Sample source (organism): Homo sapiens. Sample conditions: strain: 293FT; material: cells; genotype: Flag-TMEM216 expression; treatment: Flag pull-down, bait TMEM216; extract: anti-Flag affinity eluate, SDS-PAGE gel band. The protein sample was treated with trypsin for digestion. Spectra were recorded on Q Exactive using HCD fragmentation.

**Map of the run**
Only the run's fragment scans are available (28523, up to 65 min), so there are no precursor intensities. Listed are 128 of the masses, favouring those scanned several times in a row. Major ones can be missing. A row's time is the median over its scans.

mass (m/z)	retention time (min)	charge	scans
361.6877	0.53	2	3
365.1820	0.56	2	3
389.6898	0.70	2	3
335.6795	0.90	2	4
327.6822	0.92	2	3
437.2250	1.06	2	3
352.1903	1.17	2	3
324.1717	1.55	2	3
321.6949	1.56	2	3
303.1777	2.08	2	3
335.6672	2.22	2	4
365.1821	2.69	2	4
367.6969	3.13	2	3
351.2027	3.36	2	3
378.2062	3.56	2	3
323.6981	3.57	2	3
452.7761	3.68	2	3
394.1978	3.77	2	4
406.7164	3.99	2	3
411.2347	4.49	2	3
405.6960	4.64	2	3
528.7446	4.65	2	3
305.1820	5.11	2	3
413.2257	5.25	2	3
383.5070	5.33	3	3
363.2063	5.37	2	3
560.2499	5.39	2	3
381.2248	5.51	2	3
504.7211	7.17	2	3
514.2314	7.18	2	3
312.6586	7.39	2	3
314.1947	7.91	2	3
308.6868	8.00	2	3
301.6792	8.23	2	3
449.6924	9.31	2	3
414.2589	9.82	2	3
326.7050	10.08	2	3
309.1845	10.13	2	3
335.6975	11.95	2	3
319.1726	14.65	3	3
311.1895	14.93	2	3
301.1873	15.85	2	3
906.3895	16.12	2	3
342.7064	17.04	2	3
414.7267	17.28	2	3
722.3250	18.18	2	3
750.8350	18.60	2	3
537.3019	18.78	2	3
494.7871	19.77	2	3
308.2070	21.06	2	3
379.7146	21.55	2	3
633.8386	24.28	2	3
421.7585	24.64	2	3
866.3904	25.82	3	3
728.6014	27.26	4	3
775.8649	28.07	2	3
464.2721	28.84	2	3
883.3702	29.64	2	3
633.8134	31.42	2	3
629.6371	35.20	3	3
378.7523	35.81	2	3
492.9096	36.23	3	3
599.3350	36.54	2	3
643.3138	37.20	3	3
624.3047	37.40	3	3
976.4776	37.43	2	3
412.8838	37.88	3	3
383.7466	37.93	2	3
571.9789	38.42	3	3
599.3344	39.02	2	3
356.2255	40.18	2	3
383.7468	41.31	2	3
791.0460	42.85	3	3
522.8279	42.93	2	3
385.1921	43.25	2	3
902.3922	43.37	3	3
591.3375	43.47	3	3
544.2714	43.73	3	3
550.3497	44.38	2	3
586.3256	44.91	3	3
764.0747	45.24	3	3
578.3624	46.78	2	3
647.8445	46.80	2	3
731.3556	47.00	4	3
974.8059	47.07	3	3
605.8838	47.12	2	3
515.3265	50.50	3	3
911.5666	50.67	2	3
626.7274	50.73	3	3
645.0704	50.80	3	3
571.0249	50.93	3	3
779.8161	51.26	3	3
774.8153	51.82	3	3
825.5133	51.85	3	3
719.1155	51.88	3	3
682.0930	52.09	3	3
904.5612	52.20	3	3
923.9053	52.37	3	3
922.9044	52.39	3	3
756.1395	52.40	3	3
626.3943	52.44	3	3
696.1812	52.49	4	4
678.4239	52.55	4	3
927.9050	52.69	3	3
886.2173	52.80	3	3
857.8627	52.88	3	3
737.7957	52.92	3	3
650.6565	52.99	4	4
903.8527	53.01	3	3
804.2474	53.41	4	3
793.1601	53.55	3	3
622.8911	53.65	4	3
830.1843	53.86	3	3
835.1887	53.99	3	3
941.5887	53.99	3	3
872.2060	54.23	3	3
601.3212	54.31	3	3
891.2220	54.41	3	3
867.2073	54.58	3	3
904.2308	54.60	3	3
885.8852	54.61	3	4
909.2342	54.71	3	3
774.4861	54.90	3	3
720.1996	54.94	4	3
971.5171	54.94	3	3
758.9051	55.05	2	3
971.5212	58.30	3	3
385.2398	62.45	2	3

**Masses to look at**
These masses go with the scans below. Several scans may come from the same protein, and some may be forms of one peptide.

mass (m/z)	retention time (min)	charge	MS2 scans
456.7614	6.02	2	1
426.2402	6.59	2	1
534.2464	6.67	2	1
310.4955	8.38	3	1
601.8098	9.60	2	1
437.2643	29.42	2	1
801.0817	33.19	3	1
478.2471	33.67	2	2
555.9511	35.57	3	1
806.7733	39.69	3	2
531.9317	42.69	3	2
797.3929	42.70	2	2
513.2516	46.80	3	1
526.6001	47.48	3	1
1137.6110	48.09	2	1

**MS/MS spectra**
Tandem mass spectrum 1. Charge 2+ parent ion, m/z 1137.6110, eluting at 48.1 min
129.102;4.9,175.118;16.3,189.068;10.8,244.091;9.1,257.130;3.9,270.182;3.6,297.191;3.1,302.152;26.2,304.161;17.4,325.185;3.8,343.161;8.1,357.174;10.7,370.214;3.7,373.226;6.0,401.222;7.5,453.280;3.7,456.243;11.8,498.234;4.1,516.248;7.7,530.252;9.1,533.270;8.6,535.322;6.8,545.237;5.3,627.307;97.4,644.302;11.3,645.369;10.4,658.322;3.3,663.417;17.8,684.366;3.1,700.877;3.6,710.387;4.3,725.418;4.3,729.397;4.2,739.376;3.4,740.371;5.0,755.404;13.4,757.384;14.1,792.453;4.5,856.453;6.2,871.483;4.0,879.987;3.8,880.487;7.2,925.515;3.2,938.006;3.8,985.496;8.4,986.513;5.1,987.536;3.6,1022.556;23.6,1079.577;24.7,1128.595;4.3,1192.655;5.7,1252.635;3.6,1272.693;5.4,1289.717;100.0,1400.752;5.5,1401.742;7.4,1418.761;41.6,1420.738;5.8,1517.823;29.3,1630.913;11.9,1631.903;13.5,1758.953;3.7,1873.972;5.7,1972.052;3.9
Annotated peaks:
  175.118 y1
  304.161 y2
  530.252 y4
  627.307 y5
  755.404 y6
  925.515 y8
  1022.556 y9
  1079.577 y10
  1192.655 y11
  1289.717 y12
  645.369 y12^2+
  1418.761 y13
  1517.823 y14
  1630.913 y15
  1758.953 y16
  879.987 y16^2+
  1873.972 y17
  189.068 b2
  302.152 b3
  401.222 b4
  516.248 b5
  644.302 b6
  757.384 b7
  856.453 b8
  985.496 b9
  1272.693 y12-17
  1400.752 y13-18
  1401.742 y13-17
  700.877 y13-18^2+
  871.483 y16-17^2+
  498.234 b5-18
  739.376 b7-18
  740.371 b7-17
  373.226 a4
  729.397 a7
  1128.595 precursor-18^2+
  244.091 DQ internal
  270.182 GLV internal
  325.185 LGPG internal
  343.161 VDQ internal
  357.174 DQL internal
  456.243 LVDQ internal
  535.322 PLGPGL internal
  880.487 y16^2+ 13C
  1631.903 y15 13C
Possible sequences:
1. MGLVDQLVEPLGPGLKPPEER (confidence 99%)
From: Trifunctional enzyme subunit alpha, mitochondrial (HADHA, P40939)

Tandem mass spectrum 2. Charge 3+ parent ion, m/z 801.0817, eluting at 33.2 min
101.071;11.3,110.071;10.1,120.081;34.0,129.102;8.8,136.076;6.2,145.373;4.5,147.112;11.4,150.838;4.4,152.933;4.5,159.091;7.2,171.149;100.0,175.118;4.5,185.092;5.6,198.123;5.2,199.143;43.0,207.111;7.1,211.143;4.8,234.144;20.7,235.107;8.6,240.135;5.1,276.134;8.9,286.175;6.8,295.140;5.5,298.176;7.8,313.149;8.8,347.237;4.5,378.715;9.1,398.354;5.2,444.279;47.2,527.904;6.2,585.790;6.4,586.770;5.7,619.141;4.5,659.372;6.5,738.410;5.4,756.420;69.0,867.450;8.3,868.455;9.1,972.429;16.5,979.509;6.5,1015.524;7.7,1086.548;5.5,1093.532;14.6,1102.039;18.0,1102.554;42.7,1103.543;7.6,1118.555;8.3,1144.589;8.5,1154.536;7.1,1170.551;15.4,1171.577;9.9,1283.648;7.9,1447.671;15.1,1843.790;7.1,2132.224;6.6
Annotated peaks:
  147.112 y1
  234.144 y2
  444.279 y4
  659.372 y6
  756.420 y7
  378.715 y7^2+
  1102.039 y21^2+
  199.143 b2
  286.175 b3
  585.790 b12^2+
  1283.648 b13
  129.102 y1-18
  738.410 y7-18
  867.450 y8-17
  1093.532 y21-17^2+
  171.149 a2
  185.092 PS internal
  207.111 SF-28 internal
  211.143 PL internal
  235.107 SF internal
  276.134 FQ internal
  295.140 QPS-18 internal
  298.176 PLS internal
  313.149 QPS internal
  101.071 immonium Q
  120.081 immonium F
  868.455 y8-17 13C
Possible sequences:
1. VVSSEGGRPSVDLSFQPSQPLSK (confidence 90%)
From: Tuberin (TSC2, P49815)

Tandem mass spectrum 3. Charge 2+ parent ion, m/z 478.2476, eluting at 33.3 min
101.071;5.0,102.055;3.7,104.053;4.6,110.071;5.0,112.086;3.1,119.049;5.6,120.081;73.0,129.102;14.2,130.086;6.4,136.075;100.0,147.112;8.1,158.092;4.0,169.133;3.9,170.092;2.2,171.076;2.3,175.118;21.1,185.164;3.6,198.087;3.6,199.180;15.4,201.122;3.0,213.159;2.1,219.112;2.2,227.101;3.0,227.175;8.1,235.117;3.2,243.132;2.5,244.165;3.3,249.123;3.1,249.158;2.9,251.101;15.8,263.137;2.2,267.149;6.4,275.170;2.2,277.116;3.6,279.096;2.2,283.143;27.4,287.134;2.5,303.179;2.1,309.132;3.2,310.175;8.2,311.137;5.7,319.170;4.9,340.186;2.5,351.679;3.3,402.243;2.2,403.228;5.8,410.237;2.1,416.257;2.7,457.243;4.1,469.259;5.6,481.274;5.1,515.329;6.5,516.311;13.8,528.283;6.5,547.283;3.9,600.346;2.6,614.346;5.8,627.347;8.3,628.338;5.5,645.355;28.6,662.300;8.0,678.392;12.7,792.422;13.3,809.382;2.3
Annotated peaks:
  175.118 y1
  403.228 y3
  516.311 y4
  645.355 y5
  792.422 y6
  311.137 b2
  158.092 y1-17
  287.134 y2-17
  627.347 y5-18
  283.143 a2
  185.164 LV-28 internal
  213.159 LV internal
  243.132 EL internal
  249.123 FE-28 internal
  277.116 FE internal
  102.055 immonium E
  112.086 immonium R-17
  120.081 immonium F
  136.075 immonium Y
Possible sequences:
1. YFELVER (confidence 85%)
2. YFELEVR (confidence 10%)
From: Tuberin (TSC2, P49815)

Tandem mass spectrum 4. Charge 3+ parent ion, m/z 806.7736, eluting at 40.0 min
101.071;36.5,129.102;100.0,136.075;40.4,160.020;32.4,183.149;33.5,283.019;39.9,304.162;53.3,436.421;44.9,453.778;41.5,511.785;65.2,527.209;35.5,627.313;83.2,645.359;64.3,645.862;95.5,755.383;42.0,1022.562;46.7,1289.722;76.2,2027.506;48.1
Against scan 1, this peptide measures about 144.09 Da heavier. The peaks in common include that scan's y2, y5, y9, y12 and y12^2+.
Annotated peaks:
  304.162 y2
  627.313 y5
  1022.562 y9
  511.785 y9^2+
  1289.722 y12
  645.359 y12^2+
  101.071 immonium Q
  645.862 y12^2+ 13C
Possible sequences:
1. KM[+15.9949]GLVDQLVEPLGPGLKPPEER (confidence 60%)
2. another sequence or form (confidence 40%)
From: Trifunctional enzyme subunit alpha, mitochondrial (HADHA, P40939), if the peptide is right

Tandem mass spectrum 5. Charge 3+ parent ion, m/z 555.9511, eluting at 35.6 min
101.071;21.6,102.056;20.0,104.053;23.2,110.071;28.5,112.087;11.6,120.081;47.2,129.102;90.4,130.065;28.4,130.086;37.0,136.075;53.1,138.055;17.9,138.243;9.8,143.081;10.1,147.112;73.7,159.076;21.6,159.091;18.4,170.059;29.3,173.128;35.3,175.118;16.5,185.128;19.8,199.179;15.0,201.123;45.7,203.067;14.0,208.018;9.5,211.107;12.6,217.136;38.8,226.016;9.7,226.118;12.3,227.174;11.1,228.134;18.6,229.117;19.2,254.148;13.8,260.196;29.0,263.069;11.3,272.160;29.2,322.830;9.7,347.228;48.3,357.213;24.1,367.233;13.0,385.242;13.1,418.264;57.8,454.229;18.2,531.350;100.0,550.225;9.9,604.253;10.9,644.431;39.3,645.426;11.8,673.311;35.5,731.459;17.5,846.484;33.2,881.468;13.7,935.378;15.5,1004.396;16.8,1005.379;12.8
Annotated peaks:
  147.112 y1
  260.196 y2
  347.228 y3
  418.264 y4
  531.350 y5
  644.431 y6
  731.459 y7
  846.484 y8
  357.213 b3
  673.311 b6
  935.378 b8
  129.102 y1-18
  130.086 y1-17
  201.123 y4-17^2+
  226.118 b2-18
  454.229 b4-17
  1004.396 b9-18
  1005.379 b9-17
  159.076 AS internal
  185.128 LA internal
  199.179 IL-28 internal
  203.067 SD internal
  227.174 IL internal
  228.134 LN internal
  229.117 DL internal
  254.148 LAS-18 internal
  263.069 DM[+15.9949] internal
  272.160 LAS internal
  385.242 SILA internal
  104.053 immonium M
Possible sequences:
1. KDLNSDM[+15.9949]DSILASLK (confidence 99%)
From: Trifunctional enzyme subunit alpha, mitochondrial (HADHA, P40939)

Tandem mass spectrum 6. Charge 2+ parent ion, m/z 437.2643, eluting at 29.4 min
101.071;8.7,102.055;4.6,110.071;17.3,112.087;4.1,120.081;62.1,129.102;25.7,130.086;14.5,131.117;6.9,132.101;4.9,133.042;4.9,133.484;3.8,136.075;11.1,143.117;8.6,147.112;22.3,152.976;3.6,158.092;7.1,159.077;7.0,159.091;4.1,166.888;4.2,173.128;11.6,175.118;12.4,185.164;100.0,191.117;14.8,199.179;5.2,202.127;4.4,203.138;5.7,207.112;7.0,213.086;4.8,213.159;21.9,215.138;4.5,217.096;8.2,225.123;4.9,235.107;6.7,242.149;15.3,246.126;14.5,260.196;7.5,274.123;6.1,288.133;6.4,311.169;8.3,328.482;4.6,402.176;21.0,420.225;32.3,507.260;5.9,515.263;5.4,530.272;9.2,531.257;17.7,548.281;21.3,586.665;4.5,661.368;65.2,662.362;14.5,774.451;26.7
Annotated peaks:
  147.112 y1
  260.196 y2
  420.225 y3
  548.281 y4
  661.368 y5
  774.451 y6
  213.159 b2
  129.102 y1-18
  130.086 y1-17
  530.272 y4-18
  531.257 y4-17
  185.164 a2
  242.149 LQ internal
  246.126 C[+57.0215]L-28 internal
  274.123 C[+57.0215]L internal
  402.176 LQC[+57.0215] internal
  515.263 LLQC[+57.0215] internal
  101.071 immonium Q
  133.042 immonium C(cam)
Possible sequences:
1. VLLQC[+57.0215]LK (confidence 99%)
From: Tuberin (TSC2, P49815) (or a close relative)

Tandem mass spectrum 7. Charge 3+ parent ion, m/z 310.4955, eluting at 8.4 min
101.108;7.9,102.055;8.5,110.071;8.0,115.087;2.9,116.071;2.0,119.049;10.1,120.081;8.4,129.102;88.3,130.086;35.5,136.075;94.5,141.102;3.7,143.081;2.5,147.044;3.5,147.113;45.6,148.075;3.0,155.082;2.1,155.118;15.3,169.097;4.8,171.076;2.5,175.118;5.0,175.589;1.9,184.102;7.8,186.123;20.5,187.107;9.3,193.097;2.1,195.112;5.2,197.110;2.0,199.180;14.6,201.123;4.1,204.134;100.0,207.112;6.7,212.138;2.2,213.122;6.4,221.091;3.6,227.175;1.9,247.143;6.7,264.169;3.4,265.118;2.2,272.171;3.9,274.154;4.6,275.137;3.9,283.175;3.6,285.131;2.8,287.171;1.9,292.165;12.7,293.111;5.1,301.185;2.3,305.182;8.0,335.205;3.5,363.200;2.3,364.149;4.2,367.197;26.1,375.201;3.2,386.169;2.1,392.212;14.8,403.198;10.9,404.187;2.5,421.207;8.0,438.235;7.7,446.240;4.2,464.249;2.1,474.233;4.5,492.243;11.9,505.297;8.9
Annotated peaks:
  147.113 y1
  204.134 y2
  367.197 y3
  184.102 y3^2+
  438.235 y4
  292.165 b2
  421.207 b3
  492.243 b4
  129.102 y1-18
  130.086 y1-17
  186.123 y2-18
  187.107 y2-17
  175.589 y3-17^2+
  274.154 b2-18
  275.137 b2-17
  403.198 b3-18
  474.233 b4-18
  101.108 a1
  264.169 a2
  464.249 a4
  115.087 AA-28 internal
  143.081 AA internal
  193.097 YG-28 internal
  221.091 YG internal
  265.118 YE-28 internal
  293.111 YE internal
  364.149 YEA internal
  102.055 immonium E
  136.075 immonium Y
Possible sequences:
1. KYEAAYGK (confidence 99%)
From: Trifunctional enzyme subunit alpha, mitochondrial (HADHA, P40939)

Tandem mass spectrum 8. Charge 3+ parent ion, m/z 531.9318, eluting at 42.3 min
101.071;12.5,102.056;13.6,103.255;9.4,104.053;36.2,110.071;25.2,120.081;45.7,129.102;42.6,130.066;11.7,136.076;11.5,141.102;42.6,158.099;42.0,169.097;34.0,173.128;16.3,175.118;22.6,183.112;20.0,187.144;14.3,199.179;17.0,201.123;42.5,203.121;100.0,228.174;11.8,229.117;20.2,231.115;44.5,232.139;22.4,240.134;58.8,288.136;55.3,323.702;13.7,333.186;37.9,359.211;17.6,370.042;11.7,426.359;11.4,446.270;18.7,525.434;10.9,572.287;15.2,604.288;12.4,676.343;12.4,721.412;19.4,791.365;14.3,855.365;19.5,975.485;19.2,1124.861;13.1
Annotated peaks:
  175.118 y1
  232.139 y2
  333.186 y3
  446.270 y4
  855.365 y7
  604.288 y11^2+
  231.115 b2
  288.136 b3
  676.343 y6-64
  791.365 y7-64
  975.485 y9-64
  203.121 a2
  240.134 PAA internal
  104.053 immonium M
Possible sequences:
1. MVGVPAALDM[+15.9949]M[+15.9949]LTGR (confidence 99%)
From: Trifunctional enzyme subunit alpha, mitochondrial (HADHA, P40939)

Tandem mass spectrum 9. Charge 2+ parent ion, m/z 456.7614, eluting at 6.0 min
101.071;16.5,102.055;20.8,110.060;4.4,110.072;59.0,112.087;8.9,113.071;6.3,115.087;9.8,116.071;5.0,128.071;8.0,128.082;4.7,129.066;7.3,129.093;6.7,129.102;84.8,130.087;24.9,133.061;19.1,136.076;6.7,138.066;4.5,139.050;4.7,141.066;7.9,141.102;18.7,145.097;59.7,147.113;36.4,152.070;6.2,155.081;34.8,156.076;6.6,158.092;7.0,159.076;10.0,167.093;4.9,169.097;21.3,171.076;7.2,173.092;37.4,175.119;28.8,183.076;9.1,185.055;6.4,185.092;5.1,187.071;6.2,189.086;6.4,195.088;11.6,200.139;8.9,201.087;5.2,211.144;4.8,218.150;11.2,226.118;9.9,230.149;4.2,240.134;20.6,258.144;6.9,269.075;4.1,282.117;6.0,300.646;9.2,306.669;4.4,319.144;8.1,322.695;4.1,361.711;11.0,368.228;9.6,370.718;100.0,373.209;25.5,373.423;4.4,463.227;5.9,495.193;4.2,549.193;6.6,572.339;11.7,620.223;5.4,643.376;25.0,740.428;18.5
Annotated peaks:
  147.113 y1
  373.209 y3
  572.339 y5
  643.376 y6
  740.428 y7
  370.718 y7^2+
  173.092 b2
  129.102 y1-18
  130.087 y1-17
  258.144 y2-18
  361.711 y7-18^2+
  155.081 b2-18
  145.097 a2
  141.102 AP-28 internal
  169.097 AP internal
  200.139 AK internal
  240.134 APA internal
  368.228 PAAK internal
  102.055 immonium E
Possible sequences:
1. TAPAAKPEK (confidence 99%)
From: Tuberin (TSC2, P49815)

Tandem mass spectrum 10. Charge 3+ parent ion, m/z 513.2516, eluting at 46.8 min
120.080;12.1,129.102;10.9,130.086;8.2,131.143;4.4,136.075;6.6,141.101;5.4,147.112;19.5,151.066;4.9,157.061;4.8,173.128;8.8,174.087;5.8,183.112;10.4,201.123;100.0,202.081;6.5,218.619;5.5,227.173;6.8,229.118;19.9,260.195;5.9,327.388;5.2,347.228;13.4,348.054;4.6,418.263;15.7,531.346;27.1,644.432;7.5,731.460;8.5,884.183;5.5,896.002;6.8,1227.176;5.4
Compared with scan 5, this peptide measures about 128.10 Da lighter. The peaks in common include that scan's y1, y2, y3, y4, y5, y6 and y7. Moved by the same mass: that scan's b3 to 229.118 (b2 here).
Annotated peaks:
  147.112 y1
  260.195 y2
  347.228 y3
  418.263 y4
  531.346 y5
  644.432 y6
  731.460 y7
  229.118 b2
  129.102 y1-18
  130.086 y1-17
  201.123 a2
  174.087 NS-28 internal
  202.081 NS internal
  227.173 IL internal
Possible sequences:
1. DLNSDM[+15.9949]DSILASLK (confidence 99%)
From: Trifunctional enzyme subunit alpha, mitochondrial (HADHA, P40939)

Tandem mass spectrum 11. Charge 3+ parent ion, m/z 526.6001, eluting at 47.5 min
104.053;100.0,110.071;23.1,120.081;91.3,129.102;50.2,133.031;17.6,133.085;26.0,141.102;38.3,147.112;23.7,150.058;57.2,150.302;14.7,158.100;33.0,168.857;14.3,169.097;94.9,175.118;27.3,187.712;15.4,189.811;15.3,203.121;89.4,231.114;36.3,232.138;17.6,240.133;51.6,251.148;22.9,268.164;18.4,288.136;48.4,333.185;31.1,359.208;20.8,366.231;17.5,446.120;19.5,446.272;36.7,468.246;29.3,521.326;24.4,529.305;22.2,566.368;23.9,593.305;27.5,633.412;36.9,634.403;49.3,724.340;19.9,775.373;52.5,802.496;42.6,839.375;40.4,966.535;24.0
Compared with scan 8, this peptide measures about 16.00 Da lighter. The peaks in common include scan 8's b2, b3, y1, y2, y3 and y4. Moved by the same mass: that scan's y7 to 839.375.
Annotated peaks:
  175.118 y1
  232.138 y2
  333.185 y3
  446.272 y4
  593.305 y5
  724.340 y6
  839.375 y7
  231.114 b2
  288.136 b3
  529.305 y5-64
  775.373 y7-64
  203.121 a2
  240.133 PAA internal
  268.164 VPA internal
  104.053 immonium M
Possible sequences:
1. MVGVPAALDMM[+15.9949]LTGR (confidence 95%)
From: Trifunctional enzyme subunit alpha, mitochondrial (HADHA, P40939)

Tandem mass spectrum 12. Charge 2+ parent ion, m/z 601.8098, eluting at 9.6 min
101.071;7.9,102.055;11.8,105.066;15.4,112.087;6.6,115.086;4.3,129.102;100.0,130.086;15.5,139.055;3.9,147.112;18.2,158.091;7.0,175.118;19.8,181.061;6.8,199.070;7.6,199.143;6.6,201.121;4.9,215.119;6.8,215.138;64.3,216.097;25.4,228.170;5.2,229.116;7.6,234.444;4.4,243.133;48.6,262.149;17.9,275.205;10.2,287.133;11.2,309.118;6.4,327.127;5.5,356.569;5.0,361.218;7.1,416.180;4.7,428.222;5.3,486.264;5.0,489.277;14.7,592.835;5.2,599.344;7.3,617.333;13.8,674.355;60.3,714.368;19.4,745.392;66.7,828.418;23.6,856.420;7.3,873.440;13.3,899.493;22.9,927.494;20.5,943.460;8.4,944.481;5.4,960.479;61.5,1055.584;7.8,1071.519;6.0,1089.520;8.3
Annotated peaks:
  175.118 y1
  262.149 y2
  361.218 y3
  489.277 y4
  617.333 y5
  674.355 y6
  745.392 y7
  960.479 y9
  1089.520 y10
  243.133 b2
  158.091 y1-17
  856.420 y8-17
  428.222 y8-18^2+
  943.460 y9-17
  1071.519 y10-18
  215.138 a2
  216.097 SQ internal
  287.133 SQA internal
  101.071 immonium Q
  102.055 immonium E
  112.087 immonium R-17
Possible sequences:
1. LESQAGQQVSR (confidence 99%)
From: Tuberin (TSC2, P49815)

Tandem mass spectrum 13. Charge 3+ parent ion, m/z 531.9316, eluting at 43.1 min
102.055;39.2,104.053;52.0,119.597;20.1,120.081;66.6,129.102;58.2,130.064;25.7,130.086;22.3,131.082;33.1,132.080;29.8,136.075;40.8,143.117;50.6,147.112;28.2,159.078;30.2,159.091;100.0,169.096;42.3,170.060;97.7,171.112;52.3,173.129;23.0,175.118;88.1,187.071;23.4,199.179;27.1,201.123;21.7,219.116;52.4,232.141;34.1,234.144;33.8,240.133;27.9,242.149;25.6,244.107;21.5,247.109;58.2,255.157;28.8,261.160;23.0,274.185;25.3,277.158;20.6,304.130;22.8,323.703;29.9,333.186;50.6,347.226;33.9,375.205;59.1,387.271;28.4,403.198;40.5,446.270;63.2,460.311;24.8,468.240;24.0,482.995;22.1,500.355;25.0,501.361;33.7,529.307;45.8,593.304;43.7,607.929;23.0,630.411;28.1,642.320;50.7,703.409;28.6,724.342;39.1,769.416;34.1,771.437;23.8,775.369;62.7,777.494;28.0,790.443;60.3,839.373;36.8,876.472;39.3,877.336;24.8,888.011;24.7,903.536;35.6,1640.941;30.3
The same precursor as scan 8. A modification may sit on another residue here, which would move the fragments between the two sites. Shared peaks include that scan's y1, y2, y3 and y4.
Annotated peaks:
  175.118 y1
  232.141 y2
  333.186 y3
  446.270 y4
  593.304 y5
  724.342 y6
  839.373 y7
  247.109 b2
  304.130 b3
  403.198 b4
  642.320 b7
  529.307 y5-64
  775.369 y7-64
  240.133 b3-64
  219.116 a2
  375.205 a4
  468.240 PAALD internal
  104.053 immonium M
Possible sequences:
1. M[+15.9949]VGVPAALDMM[+15.9949]LTGR (confidence 98%)
From: Trifunctional enzyme subunit alpha, mitochondrial (HADHA, P40939)
Further peaks fit a co-eluting peptide: GTLSGWILSK, charge 2, m/z 531.30; its peaks: y1 147.112, y2 234.144, y3 347.226, y4 460.311, y6 703.409, y7 790.443

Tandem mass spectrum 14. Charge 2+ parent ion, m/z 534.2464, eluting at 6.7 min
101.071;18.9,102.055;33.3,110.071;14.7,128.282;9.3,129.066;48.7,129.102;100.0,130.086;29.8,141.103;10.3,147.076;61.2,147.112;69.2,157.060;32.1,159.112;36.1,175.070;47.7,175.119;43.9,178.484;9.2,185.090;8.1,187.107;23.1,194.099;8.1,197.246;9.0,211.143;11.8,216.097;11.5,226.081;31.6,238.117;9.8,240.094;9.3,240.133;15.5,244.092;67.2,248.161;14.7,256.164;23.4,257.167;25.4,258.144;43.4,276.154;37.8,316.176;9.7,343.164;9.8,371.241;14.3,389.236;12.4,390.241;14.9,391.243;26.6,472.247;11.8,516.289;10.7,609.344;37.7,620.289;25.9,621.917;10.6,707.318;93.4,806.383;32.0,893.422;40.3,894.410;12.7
Annotated peaks:
  147.112 y1
  276.154 y2
  620.289 y5
  707.318 y6
  806.383 y7
  893.422 y8
  175.070 b2
  129.102 y1-18
  130.086 y1-17
  258.144 y2-18
  157.060 b2-18
  244.092 b3-18
  343.164 b4-18
  147.076 a2
  159.112 SV-28 internal
  187.107 SV internal
  216.097 SQ internal
  101.071 immonium Q
  102.055 immonium E
Possible sequences:
1. SSSVSSQEEK (confidence 99%)
From: Tuberin (TSC2, P49815)

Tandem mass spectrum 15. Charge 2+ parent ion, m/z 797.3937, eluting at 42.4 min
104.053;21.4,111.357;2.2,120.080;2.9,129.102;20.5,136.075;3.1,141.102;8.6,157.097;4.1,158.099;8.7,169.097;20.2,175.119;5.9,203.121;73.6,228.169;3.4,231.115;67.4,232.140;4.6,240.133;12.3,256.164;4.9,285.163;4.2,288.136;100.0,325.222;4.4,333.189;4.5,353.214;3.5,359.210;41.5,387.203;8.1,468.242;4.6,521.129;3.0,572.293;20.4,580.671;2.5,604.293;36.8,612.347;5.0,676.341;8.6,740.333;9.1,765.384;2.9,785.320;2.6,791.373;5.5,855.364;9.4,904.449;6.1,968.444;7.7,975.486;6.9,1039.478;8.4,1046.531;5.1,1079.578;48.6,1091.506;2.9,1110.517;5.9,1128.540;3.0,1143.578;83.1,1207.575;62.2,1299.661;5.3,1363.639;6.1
Same neutral mass as scan 13, at another charge. A modification may sit on another residue here, which would move the fragments between the two sites. Recurring here: that scan's y1, y2 and y3.
Annotated peaks:
  175.119 y1
  232.140 y2
  333.189 y3
  740.333 y6
  855.364 y7
  968.444 y8
  1039.478 y9
  1110.517 y10
  1207.575 y11
  604.293 y11^2+
  231.115 b2
  288.136 b3
  387.203 b4
  676.341 y6-64
  791.373 y7-64
  904.449 y8-64
  975.486 y9-64
  1046.531 y10-64
  1143.578 y11-64
  572.293 y11-64^2+
  1299.661 y13-64
  203.121 a2
  359.210 a4
  129.102 VG-28 internal
  141.102 PA-28 internal
  157.097 VG internal
  169.097 PA internal
  240.133 PAA internal
  256.164 VGV internal
  468.242 PAALD internal
  104.053 immonium M
Possible sequences:
1. MVGVPAALDM[+15.9949]M[+15.9949]LTGR (confidence 99%)
From: Trifunctional enzyme subunit alpha, mitochondrial (HADHA, P40939)

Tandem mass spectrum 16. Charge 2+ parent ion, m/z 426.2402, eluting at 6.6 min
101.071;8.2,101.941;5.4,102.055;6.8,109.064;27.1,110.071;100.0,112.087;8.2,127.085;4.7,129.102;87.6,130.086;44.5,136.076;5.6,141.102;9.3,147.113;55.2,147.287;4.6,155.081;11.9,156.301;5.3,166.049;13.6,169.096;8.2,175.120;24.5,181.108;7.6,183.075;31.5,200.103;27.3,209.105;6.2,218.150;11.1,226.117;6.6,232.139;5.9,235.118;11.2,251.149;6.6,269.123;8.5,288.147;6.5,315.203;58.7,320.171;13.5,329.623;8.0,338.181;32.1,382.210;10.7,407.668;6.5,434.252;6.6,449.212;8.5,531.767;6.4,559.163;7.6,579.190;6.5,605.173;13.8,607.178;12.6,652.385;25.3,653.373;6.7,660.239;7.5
Annotated peaks:
  147.113 y1
  218.150 y2
  315.203 y3
  200.103 b2
  129.102 y1-18
  130.086 y1-17
  434.252 y4-18
  183.075 b2-17
  269.123 b3-18
  382.210 b4-18
  141.102 PA-28 internal
  169.096 PA internal
  235.118 HP internal
  251.149 IH internal
  320.171 SIH-18 internal
  338.181 SIH internal
  101.071 immonium Q
  110.071 immonium H
Possible sequences:
1. AQSIHPAK (confidence 90%)
From: Tuberin (TSC2, P49815)

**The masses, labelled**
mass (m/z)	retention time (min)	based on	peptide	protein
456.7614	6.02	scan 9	TAPAAKPEK	TSC2
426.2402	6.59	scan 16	AQSIHPAK	TSC2
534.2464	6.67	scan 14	SSSVSSQEEK	TSC2
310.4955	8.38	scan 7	KYEAAYGK	HADHA
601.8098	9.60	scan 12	LESQAGQQVSR	TSC2
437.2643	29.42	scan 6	VLLQC[+57.0215]LK	TSC2 (or a close relative)
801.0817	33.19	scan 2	VVSSEGGRPSVDLSFQPSQPLSK	TSC2
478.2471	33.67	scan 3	YFELVER	TSC2
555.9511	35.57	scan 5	KDLNSDM[+15.9949]DSILASLK	HADHA
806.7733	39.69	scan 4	KM[+15.9949]GLVDQLVEPLGPGLKPPEER (uncertain)	HADHA, if the peptide is right
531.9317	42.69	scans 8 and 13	MVGVPAALDM[+15.9949]M[+15.9949]LTGR	HADHA
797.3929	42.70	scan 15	MVGVPAALDM[+15.9949]M[+15.9949]LTGR	HADHA
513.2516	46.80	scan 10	DLNSDM[+15.9949]DSILASLK	HADHA
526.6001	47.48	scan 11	MVGVPAALDMM[+15.9949]LTGR	HADHA
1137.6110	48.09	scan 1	MGLVDQLVEPLGPGLKPPEER	HADHA

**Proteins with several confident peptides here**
- Scans 1, 5, 7, 8, 10, 11, 13 and 15: 5 peptides of Trifunctional enzyme subunit alpha, mitochondrial (HADHA, P40939). These scans cover residues 191-205, 215-235, 646-660 and 735-742 of its 763 residues. Scan 4 may belong here too.
- Scans 2, 3, 6, 9, 12, 14 and 16: 7 peptides of Tuberin (TSC2, P49815). These scans cover residues 407-413, 431-438, 692-698, 1112-1122, 1160-1168, 1336-1345 and 1362-1384 of its 1807 residues. 1 of the peptides could also come from a close relative.